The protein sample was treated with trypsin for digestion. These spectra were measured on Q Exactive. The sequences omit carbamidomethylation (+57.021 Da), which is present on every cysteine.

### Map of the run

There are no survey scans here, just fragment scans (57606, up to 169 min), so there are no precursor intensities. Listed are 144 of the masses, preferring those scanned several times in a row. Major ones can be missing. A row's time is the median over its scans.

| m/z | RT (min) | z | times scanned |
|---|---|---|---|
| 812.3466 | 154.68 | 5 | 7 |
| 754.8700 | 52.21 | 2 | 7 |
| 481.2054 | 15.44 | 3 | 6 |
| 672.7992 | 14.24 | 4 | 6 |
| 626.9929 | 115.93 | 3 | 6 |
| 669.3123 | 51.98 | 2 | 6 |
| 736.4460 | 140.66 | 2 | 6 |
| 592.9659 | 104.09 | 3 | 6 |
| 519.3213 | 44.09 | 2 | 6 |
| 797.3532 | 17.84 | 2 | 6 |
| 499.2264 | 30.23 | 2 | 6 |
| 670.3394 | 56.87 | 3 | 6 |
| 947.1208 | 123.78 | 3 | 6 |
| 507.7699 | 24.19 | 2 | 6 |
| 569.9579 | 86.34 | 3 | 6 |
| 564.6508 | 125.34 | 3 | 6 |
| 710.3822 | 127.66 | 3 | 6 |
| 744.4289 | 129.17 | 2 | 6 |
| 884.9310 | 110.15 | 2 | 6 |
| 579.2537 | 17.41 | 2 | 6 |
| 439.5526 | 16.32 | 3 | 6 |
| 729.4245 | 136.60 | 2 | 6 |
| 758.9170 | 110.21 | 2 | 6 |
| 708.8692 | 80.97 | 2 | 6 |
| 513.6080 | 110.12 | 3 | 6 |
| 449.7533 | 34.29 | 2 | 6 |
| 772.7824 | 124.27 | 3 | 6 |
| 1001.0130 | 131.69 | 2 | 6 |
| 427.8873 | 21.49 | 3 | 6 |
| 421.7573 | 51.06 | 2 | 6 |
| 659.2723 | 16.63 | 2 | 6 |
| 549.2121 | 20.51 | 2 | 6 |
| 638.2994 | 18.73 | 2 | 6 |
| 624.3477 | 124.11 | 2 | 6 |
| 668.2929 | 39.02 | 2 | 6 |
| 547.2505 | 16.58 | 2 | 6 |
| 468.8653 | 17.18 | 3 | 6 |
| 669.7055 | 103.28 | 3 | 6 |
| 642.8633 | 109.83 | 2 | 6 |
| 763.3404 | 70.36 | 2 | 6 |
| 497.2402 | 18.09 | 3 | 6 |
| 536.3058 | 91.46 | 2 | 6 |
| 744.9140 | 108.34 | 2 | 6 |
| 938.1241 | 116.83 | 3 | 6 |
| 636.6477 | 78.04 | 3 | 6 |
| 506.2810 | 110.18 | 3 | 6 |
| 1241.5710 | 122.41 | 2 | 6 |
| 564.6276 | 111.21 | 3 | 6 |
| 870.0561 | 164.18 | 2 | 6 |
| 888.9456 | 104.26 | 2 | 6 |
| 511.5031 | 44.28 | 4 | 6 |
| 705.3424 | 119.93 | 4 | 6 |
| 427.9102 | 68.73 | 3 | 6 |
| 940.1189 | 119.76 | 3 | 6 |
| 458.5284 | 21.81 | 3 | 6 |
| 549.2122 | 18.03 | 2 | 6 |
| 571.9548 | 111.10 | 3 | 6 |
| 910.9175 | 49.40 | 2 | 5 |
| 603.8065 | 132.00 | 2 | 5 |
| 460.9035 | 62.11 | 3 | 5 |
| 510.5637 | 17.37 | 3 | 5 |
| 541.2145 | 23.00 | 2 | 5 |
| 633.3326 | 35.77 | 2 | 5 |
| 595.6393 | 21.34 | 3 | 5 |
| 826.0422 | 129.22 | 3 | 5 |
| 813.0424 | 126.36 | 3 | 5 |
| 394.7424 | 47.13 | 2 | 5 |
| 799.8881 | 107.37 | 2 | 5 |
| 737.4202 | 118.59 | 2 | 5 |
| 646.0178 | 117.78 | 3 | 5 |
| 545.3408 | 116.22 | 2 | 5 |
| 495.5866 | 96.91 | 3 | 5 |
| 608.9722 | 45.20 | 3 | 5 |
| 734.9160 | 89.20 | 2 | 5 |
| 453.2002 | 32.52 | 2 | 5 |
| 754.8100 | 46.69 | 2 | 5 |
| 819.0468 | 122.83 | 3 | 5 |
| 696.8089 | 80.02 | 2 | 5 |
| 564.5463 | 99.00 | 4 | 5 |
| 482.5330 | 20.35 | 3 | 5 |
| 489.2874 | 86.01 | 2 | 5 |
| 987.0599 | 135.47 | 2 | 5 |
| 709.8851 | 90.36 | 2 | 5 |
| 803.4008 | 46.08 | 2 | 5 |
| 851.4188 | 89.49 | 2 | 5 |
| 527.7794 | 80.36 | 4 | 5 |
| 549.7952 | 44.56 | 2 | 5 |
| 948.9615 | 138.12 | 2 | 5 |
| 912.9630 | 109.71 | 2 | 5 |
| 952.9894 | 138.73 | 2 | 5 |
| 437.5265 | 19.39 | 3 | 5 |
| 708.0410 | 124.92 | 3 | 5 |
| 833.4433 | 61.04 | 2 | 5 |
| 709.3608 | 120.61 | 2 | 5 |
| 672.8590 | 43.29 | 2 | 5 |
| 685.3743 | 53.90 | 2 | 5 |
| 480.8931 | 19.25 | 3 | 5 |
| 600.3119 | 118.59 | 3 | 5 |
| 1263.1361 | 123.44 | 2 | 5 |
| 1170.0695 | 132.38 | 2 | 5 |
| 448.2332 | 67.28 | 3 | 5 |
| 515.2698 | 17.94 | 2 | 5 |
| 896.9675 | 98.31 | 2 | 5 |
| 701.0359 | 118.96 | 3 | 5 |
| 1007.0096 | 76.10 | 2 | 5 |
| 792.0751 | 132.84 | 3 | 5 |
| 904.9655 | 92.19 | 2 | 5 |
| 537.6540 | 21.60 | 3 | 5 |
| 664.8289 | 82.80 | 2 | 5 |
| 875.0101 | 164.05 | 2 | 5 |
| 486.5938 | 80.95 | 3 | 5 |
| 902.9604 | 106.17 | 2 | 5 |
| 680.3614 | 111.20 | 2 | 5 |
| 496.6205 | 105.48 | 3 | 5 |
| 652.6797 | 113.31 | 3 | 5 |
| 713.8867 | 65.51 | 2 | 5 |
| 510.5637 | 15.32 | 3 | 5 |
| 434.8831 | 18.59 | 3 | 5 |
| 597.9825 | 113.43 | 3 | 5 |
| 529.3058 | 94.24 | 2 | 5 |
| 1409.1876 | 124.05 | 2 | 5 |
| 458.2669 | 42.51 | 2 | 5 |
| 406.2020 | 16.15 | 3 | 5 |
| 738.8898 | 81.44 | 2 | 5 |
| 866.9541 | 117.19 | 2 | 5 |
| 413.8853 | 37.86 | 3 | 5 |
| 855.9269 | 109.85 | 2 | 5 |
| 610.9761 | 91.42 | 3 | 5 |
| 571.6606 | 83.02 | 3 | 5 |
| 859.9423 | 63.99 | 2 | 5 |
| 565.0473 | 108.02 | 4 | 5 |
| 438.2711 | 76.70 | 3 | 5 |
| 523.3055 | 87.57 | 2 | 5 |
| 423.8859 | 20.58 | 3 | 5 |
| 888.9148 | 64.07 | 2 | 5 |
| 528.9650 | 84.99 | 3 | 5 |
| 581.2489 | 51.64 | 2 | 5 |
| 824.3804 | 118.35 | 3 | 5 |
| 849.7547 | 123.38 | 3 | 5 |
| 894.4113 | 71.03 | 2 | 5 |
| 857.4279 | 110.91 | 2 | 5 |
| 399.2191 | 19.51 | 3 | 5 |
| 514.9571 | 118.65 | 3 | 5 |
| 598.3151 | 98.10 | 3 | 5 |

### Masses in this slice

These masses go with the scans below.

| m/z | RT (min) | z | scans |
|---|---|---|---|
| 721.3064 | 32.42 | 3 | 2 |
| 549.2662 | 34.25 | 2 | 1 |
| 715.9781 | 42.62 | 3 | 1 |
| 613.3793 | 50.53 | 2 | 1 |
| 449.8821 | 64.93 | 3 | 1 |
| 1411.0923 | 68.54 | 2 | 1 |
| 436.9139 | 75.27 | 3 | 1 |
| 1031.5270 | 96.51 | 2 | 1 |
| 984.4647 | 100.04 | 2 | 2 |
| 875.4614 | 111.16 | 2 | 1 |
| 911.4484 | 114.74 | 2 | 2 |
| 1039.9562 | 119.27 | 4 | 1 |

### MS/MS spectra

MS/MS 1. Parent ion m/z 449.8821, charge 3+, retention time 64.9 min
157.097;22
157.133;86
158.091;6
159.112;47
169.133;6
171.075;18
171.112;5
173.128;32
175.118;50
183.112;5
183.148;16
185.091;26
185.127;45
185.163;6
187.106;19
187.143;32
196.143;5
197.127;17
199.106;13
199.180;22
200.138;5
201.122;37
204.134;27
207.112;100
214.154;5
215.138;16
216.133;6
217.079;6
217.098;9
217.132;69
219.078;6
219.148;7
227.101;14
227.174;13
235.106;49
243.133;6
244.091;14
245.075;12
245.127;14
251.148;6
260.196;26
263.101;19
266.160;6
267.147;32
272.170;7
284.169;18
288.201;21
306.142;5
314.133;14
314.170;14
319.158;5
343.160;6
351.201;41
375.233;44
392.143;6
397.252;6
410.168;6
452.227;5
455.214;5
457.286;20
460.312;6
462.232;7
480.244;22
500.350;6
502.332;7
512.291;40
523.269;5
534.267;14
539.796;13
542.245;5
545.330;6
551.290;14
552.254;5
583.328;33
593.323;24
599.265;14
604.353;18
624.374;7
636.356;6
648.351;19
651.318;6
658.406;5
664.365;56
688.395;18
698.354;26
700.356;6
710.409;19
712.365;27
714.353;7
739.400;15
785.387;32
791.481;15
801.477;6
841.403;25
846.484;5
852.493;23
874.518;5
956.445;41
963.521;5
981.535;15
Fragment matches:
m/z 175.118: y1+ +R
m/z 288.201: y2+ +I
m/z 375.233: y3+ +S
m/z 512.291: y4+ +H
m/z 583.328: y5+ +A
m/z 712.365: y6+ +E
m/z 956.445: y8+ +DE
m/z 552.254: y9++ +F
m/z 245.127: b2+ +PF
m/z 158.091: y1-NH3+
m/z 217.132: a2+
m/z 392.143: int FDE
m/z 410.168: int FFD
Possible identities:
- PFFDEEAHSIR: 0.99

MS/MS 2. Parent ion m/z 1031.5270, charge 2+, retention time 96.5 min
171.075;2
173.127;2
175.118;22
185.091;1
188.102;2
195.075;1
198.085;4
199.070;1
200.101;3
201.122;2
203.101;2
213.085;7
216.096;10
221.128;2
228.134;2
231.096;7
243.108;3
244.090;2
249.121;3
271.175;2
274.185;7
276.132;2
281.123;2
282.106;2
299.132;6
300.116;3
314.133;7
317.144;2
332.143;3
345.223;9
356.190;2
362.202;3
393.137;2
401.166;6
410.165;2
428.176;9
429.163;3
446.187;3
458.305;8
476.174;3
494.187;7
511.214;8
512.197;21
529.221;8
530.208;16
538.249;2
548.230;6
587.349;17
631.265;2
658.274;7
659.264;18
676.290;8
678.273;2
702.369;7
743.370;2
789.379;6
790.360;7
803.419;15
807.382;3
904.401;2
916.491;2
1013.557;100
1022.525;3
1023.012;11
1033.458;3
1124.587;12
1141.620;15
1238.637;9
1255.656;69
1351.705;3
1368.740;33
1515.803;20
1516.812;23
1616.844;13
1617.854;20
Fragment matches:
m/z 175.118: y1+ +R
m/z 274.185: y2+ +V
m/z 345.223: y3+ +A
m/z 458.305: y4+ +L
m/z 587.349: y5+ +E
m/z 702.369: y6+ +D
m/z 803.419: y7+ +T
m/z 1013.557: y9+ +PI
m/z 1141.620: y10+ +Q
m/z 1255.656: y11+ +N
m/z 1368.740: y12+ +I
m/z 1515.803: y13+ +F
m/z 1616.844: y14+ +T
m/z 216.096: b2+ +QS
m/z 317.144: b3+ +T
m/z 446.187: b4+ +E
m/z 807.382: b7+ +TFI
m/z 1124.587: y10-NH3+
m/z 1238.637: y11-NH3+
m/z 1351.705: y12-NH3+
m/z 198.085: b2-H2O+
m/z 199.070: b2-NH3+
m/z 299.132: b3-H2O+
m/z 300.116: b3-NH3+
m/z 428.176: b4-H2O+
m/z 429.163: b4-NH3+
m/z 529.221: b5-H2O+
m/z 530.208: b5-NH3+
m/z 676.290: b6-H2O+
m/z 789.379: b7-H2O+
m/z 790.360: b7-NH3+
m/z 904.401: b8-NH3+
m/z 188.102: a2+
m/z 1023.012: precursor-NH3++
m/z 203.101: int TE-CO
m/z 213.085: int TE-H2O
m/z 221.128: int TF-CO
m/z 228.134: int IN
m/z 231.096: int TE
m/z 243.108: int NQ
m/z 249.121: int TF
m/z 314.133: int TET-H2O
m/z 332.143: int TET
m/z 356.190: int INQ
m/z 1516.812: y13+ M+1
m/z 1617.854: y14+ M+1
Possible identities:
- QSTETFINQPITDELAVR: 0.99

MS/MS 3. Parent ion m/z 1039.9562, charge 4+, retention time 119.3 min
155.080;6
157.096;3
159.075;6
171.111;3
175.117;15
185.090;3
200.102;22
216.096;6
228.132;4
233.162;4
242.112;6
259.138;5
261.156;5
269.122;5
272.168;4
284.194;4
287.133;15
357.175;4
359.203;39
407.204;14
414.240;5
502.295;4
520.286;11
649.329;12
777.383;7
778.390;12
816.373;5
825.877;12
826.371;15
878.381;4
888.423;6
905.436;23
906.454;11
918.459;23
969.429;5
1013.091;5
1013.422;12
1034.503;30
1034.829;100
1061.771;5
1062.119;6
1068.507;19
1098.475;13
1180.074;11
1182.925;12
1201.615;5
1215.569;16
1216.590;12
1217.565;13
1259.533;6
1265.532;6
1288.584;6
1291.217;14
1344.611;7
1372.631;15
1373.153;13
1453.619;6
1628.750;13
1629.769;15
Fragment matches:
m/z 175.117: y1+ +R
m/z 407.204: y3+ +TM
m/z 520.286: y4+ +L
m/z 649.329: y5+ +E
m/z 777.383: y6+ +Q
m/z 905.436: y7+ +Q
m/z 1068.507: y8+ +Y
m/z 1215.569: y9+ +F
m/z 1628.750: y13+
m/z 1098.475: y18++
m/z 1259.533: y21++ +ANH
m/z 1061.771: y27+++
m/z 200.102: b3+ +GAA
m/z 287.133: b4+ +S
m/z 888.423: y7-NH3+
m/z 269.122: b4-H2O+
m/z 259.138: a4+
m/z 357.175: int NEL
Possible identities:
- GAASPSFNELFMSADNANHPFADDPTSQFYQQELTMR + a sodium ion in place of a proton (+21.982 Da) (site open): 0.40
- something unlisted: 0.60

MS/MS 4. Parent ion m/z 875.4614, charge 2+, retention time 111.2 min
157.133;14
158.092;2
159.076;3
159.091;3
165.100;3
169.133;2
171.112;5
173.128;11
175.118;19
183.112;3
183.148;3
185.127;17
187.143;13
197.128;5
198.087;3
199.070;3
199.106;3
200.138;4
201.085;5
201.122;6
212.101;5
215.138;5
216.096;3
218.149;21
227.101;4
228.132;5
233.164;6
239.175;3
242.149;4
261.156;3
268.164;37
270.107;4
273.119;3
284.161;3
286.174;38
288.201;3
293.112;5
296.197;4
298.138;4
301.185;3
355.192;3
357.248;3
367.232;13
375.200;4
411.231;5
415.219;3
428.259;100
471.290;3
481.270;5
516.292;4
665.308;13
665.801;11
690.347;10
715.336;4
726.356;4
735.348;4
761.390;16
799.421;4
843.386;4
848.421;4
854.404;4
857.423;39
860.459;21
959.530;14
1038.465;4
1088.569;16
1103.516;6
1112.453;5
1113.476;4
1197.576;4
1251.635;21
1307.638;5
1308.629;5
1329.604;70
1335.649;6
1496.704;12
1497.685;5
Fragment matches:
m/z 175.118: y1+ +R
m/z 428.259: y4+ +PGV
m/z 690.347: y6+ +FD
m/z 761.390: y7+ +A
m/z 860.459: y8+ +V
m/z 959.530: y9+ +V
m/z 1088.569: y10+ +E
m/z 1251.635: y11+ +Y
m/z 171.112: b2+ +GI
m/z 228.132: b3+ +G
m/z 158.092: y1-NH3+
m/z 411.231: y4-NH3+
m/z 481.270: b6-H2O+
m/z 200.138: a3+
m/z 198.087: int GTG-H2O
m/z 216.096: int GTG
m/z 270.107: int DPG
Possible identities:
- GIGTGLYEVVAFDPGVR: 0.99

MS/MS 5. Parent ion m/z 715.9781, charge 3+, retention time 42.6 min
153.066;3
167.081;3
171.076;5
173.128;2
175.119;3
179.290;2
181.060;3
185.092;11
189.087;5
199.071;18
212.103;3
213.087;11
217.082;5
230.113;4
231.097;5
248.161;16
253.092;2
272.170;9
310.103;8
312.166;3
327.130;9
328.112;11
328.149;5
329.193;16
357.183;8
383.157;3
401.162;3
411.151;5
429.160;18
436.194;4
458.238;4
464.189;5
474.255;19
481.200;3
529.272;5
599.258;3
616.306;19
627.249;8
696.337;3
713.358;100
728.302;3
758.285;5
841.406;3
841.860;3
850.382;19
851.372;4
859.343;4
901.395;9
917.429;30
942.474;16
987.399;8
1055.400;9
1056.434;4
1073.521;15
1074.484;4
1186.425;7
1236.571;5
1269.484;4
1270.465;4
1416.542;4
Fragment matches:
m/z 175.119: y1+ +R
m/z 272.170: y2+ +P
m/z 329.193: y3+ +G
m/z 458.238: y4+ +E
m/z 529.272: y5+ +A
m/z 616.306: y6+ +S
m/z 713.358: y7+ +P
m/z 357.183: y7++
m/z 841.406: y8+ +Q
m/z 942.474: y9+ +T
m/z 1073.521: y10+ +M
m/z 1236.571: y11+ +Y
m/z 850.382: y15++
m/z 217.082: b2+ +ES
m/z 312.166: y3-NH3+
m/z 696.337: y7-NH3+
m/z 841.860: y15-NH3++
m/z 199.071: b2-H2O+
m/z 328.112: b3-H2O+
m/z 429.160: b4-H2O+
m/z 1055.400: b9-H2O+
m/z 1416.542: b12-NH3+
m/z 189.087: a2+
m/z 167.081: int PS-H2O
m/z 185.092: int PS
m/z 212.103: int PN
m/z 213.087: int ET-H2O
m/z 230.113: int TQ
m/z 231.097: int ET
m/z 253.092: int DH
m/z 327.130: int PND
m/z 328.149: int ETP
m/z 464.189: int PNDH
m/z 627.249: int PNDHY
Possible identities:
- ESETPNDHYMTQPSAEGPR: 0.99

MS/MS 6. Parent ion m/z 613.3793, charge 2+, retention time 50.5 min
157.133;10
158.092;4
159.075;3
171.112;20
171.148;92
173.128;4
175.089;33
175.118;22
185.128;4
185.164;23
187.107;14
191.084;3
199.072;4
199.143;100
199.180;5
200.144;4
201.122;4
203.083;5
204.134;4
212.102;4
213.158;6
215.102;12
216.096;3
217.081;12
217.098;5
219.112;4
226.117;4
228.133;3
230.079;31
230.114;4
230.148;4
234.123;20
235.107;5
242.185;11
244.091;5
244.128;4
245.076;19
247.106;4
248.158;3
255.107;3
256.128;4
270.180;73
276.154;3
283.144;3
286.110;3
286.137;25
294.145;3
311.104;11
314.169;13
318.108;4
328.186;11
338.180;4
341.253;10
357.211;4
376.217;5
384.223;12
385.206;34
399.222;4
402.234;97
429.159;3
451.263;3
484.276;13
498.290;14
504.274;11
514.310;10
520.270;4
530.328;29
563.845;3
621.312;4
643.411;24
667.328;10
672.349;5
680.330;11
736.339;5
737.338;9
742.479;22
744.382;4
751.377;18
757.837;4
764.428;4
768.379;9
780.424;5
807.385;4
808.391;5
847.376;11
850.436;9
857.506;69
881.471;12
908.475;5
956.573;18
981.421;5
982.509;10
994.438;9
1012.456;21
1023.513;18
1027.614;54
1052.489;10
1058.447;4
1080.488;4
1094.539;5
Fragment matches:
m/z 248.158: y2+ +TK
m/z 402.234: y4+ +PG
m/z 530.328: y5+ +K
m/z 643.411: y6+ +I
m/z 742.479: y7+ +V
m/z 857.506: y8+ +D
m/z 956.573: y9+ +V
m/z 1027.614: y10+ +A
m/z 514.310: y10++
m/z 563.845: y11++ +V
m/z 199.143: b2+ +VV
m/z 270.180: b3+ +A
m/z 484.276: b5+ +VD
m/z 230.148: y2-H2O+
m/z 384.223: y4-H2O+
m/z 385.206: y4-NH3+
m/z 171.148: a2+
m/z 242.185: a3+
m/z 159.075: int GT
m/z 171.112: int VA
m/z 185.164: int VI-CO
m/z 187.107: int VD-CO
m/z 213.158: int VI
m/z 215.102: int VD
m/z 256.128: int PGT
m/z 286.137: int AVD
m/z 314.169: int VDV
m/z 328.186: int DVI
m/z 341.253: int VIK
m/z 200.144: b2+ M+1
Possible identities:
- VVAVDVIKPGTK: 0.99

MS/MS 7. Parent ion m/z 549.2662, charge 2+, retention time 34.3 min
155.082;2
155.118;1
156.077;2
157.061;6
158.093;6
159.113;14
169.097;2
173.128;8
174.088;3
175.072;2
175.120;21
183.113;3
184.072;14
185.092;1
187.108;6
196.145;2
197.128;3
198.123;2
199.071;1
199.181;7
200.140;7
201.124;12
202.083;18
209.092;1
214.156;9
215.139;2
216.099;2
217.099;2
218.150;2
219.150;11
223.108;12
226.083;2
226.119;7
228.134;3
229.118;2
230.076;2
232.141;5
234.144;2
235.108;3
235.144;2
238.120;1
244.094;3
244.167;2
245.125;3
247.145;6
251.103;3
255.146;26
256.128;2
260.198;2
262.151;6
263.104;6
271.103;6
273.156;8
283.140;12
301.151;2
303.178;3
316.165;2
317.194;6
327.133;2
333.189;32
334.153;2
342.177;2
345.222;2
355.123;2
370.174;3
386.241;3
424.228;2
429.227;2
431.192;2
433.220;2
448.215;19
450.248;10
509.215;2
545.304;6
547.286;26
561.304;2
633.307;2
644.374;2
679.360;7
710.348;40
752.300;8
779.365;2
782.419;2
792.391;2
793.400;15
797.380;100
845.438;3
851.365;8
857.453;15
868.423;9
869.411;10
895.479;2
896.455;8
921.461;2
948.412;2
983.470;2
Fragment matches:
m/z 175.120: y1+ +R
m/z 262.151: y2+ +S
m/z 333.189: y3+ +A
m/z 448.215: y4+ +D
m/z 547.286: y5+ +V
m/z 710.348: y6+ +Y
m/z 797.380: y7+ +S
m/z 896.455: y8+ +V
m/z 202.083: b3+ +GGS
m/z 301.151: b4+ +V
m/z 158.093: y1-NH3+
m/z 245.125: y2-NH3+
m/z 316.165: y3-NH3+
m/z 431.192: y4-NH3+
m/z 779.365: y7-H2O+
m/z 184.072: b3-H2O+
m/z 283.140: b4-H2O+
m/z 370.174: b5-H2O+
m/z 174.088: a3+
m/z 273.156: a4+
m/z 159.113: int SV-CO
m/z 169.097: int SV-H2O
m/z 187.108: int SV
m/z 223.108: int SY-CO
m/z 251.103: int SY
Possible identities:
- GGSVSYVDASR: 0.99

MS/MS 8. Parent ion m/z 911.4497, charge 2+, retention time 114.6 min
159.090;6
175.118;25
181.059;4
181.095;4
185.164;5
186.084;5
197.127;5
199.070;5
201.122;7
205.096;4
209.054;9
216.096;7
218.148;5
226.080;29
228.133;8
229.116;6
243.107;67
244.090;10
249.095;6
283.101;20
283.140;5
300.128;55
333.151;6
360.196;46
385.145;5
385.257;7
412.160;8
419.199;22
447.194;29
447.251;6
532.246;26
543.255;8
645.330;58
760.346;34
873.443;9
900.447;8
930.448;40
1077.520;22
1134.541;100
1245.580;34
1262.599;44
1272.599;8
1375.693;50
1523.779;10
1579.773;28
Fragment matches:
m/z 175.118: y1+ +R
m/z 360.196: y3+ +AN
m/z 532.246: y5+ +GD
m/z 645.330: y6+ +L
m/z 760.346: y7+ +D
m/z 873.443: y8+ +I
m/z 930.448: y9+ +G
m/z 1077.520: y10+ +F
m/z 1134.541: y11+ +G
m/z 1262.599: y12+ +Q
m/z 1375.693: y13+ +L
m/z 1579.773: y15+ +GF
m/z 243.107: b2+ +NQ
m/z 300.128: b3+ +G
m/z 447.194: b4+ +F
m/z 1245.580: y12-NH3+
m/z 226.080: b2-NH3+
m/z 283.101: b3-NH3+
m/z 543.255: b5-NH3+
m/z 419.199: a4+
m/z 186.084: int QG
m/z 201.122: int ID-CO
m/z 205.096: int GF
m/z 229.116: int ID
m/z 244.090: int GDA
m/z 333.151: int QGF
Possible identities:
- NQGFLQGFGIDLGDANR: 0.99

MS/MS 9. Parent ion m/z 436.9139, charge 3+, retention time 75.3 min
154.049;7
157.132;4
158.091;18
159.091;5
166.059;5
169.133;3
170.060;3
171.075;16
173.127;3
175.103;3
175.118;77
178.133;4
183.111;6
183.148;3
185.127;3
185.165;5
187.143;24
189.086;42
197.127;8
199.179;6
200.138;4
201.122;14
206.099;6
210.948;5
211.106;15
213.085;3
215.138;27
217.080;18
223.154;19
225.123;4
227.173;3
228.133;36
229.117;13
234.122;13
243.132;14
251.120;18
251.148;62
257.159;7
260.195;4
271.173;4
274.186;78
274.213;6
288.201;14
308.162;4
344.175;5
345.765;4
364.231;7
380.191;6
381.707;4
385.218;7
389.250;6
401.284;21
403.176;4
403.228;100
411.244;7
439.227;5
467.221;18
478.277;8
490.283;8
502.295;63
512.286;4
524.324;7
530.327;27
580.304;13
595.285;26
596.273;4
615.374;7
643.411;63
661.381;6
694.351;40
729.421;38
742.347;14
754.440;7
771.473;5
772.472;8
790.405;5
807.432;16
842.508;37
Fragment matches:
m/z 175.118: y1+ +R
m/z 274.186: y2+ +V
m/z 403.228: y3+ +E
m/z 502.295: y4+ +V
m/z 615.374: y5+ +I
m/z 729.421: y6+ +N
m/z 842.508: y7+ +L
m/z 490.283: y8++ +H
m/z 217.080: b2+ +SE
m/z 467.221: b4+ +LH
m/z 580.304: b5+ +L
m/z 694.351: b6+ +N
m/z 807.432: b7+ +I
m/z 158.091: y1-NH3+
m/z 257.159: y2-NH3+
m/z 385.218: y3-H2O+
m/z 790.405: b7-NH3+
m/z 189.086: a2+
m/z 439.227: a4+
m/z 200.138: int LN-CO
m/z 201.122: int VE-CO
m/z 211.106: int VE-H2O
m/z 215.138: int EL-CO
m/z 223.154: int LH-CO
m/z 225.123: int EL-H2O
m/z 228.133: int LN
m/z 229.117: int VE
m/z 243.132: int EL
m/z 251.148: int LH
m/z 364.231: int LHL
m/z 380.191: int ELH
m/z 478.277: int LHLN
Possible identities:
- SELHLNIVEVR: 0.99

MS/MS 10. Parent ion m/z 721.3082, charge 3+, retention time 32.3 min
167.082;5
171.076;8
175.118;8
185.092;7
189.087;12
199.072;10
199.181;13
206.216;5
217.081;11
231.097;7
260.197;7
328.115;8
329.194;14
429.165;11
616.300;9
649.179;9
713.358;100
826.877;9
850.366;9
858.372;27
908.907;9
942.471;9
Compared with scan 5, the neutral mass is about 15.99 Da heavier. Recurring here: that scan's b2+, y1+, y3+, y6+, y7+ and y9+. Shifted by that mass, divided by the ion's charge: scan 5's y15++ to 858.372.
Fragment matches:
m/z 175.118: y1+ +R
m/z 329.194: y3+ +GP
m/z 616.300: y6+ +SAE
m/z 713.358: y7+ +P
m/z 942.471: y9+ +TQ
m/z 858.372: y15++
m/z 908.907: y16++ +T
m/z 217.081: b2+ +ES
m/z 199.072: b2-H2O+
m/z 328.115: b3-H2O+
m/z 429.165: b4-H2O+
m/z 189.087: a2+
m/z 167.082: int PS-H2O
m/z 185.092: int PS
m/z 231.097: int ET
Possible identities:
- ESETPNDHYM(ox)TQPSAEGPR: 0.90

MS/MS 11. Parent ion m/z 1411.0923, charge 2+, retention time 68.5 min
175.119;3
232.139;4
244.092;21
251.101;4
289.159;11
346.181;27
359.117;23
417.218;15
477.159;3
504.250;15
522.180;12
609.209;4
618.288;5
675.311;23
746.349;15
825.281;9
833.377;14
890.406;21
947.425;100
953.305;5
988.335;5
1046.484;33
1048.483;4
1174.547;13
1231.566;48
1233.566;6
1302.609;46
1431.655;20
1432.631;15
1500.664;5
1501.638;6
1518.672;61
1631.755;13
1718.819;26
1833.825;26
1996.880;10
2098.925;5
Fragment matches:
m/z 175.119: y1+ +R
m/z 232.139: y2+ +G
m/z 289.159: y3+ +G
m/z 346.181: y4+ +G
m/z 417.218: y5+ +A
m/z 504.250: y6+ +S
m/z 618.288: y7+ +N
m/z 675.311: y8+ +G
m/z 746.349: y9+ +A
m/z 833.377: y10+ +S
m/z 890.406: y11+ +G
m/z 947.425: y12+ +G
m/z 1046.484: y13+ +V
m/z 1174.547: y14+ +Q
m/z 1231.566: y15+ +G
m/z 1302.609: y16+ +A
m/z 1431.655: y17+ +E
m/z 1518.672: y18+ +S
m/z 1631.755: y19+ +L
m/z 1718.819: y20+ +S
m/z 1833.825: y21+ +D
m/z 1996.880: y22+ +Y
m/z 244.092: b2+ +NE
m/z 359.117: b3+ +D
m/z 522.180: b4+ +Y
m/z 609.209: b5+ +S
m/z 825.281: b7+ +DT
m/z 988.335: b8+ +Y
m/z 1500.664: y18-H2O+
m/z 1501.638: y18-NH3+
m/z 251.101: int YS
Possible identities:
- NEDYSDTYDSLSEAGQVGGSAGNSAGGGR: 0.99

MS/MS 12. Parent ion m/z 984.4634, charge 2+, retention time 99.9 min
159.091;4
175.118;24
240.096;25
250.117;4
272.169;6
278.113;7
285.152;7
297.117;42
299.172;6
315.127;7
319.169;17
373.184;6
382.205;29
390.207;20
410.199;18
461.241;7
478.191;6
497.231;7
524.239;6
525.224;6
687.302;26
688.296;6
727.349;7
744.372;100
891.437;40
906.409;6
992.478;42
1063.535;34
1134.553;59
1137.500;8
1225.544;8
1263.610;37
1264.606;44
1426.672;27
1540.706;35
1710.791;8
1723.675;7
Fragment matches:
m/z 175.118: y1+ +R
m/z 319.169: y3+ +SG
m/z 390.207: y4+ +A
m/z 461.241: y5+ +A
m/z 744.372: y7+ +PW
m/z 891.437: y8+ +F
m/z 992.478: y9+ +T
m/z 1063.535: y10+ +A
m/z 1134.553: y11+ +A
m/z 1263.610: y12+ +E
m/z 1426.672: y13+ +Y
m/z 1540.706: y14+ +N
m/z 1710.791: y16+ +GL
m/z 315.127: b3+ +EQG
m/z 373.184: y4-NH3+
m/z 727.349: y7-NH3+
m/z 240.096: b2-H2O+
m/z 297.117: b3-H2O+
m/z 410.199: b4-H2O+
m/z 524.239: b5-H2O+
m/z 525.224: b5-NH3+
m/z 687.302: b6-H2O+
m/z 688.296: b6-NH3+
m/z 250.117: int NY-CO
m/z 278.113: int NY
m/z 285.152: int GLN
m/z 478.191: int NYEA
m/z 159.091: Imm-W
m/z 1264.606: y12+ M+1
Possible identities:
- EQGLNYEAATFPWAASGR: 0.99

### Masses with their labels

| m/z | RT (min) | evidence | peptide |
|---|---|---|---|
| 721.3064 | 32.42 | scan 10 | ESETPNDHYM(ox)TQPSAEGPR |
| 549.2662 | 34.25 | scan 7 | GGSVSYVDASR |
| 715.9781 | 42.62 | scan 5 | ESETPNDHYMTQPSAEGPR |
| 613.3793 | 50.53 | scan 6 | VVAVDVIKPGTK |
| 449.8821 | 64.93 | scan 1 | PFFDEEAHSIR |
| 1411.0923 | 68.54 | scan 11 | NEDYSDTYDSLSEAGQVGGSAGNSAGGGR |
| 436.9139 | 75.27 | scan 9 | SELHLNIVEVR |
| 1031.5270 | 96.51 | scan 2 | QSTETFINQPITDELAVR |
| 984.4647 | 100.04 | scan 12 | EQGLNYEAATFPWAASGR |
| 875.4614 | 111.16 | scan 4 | GIGTGLYEVVAFDPGVR |
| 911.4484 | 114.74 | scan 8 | NQGFLQGFGIDLGDANR |
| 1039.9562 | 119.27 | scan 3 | GAASPSFNELFMSADNANHPFADDPTSQFYQQELTMR with a sodium ion in place of a proton (+21.982 Da) (unlocalised) (only a guess) |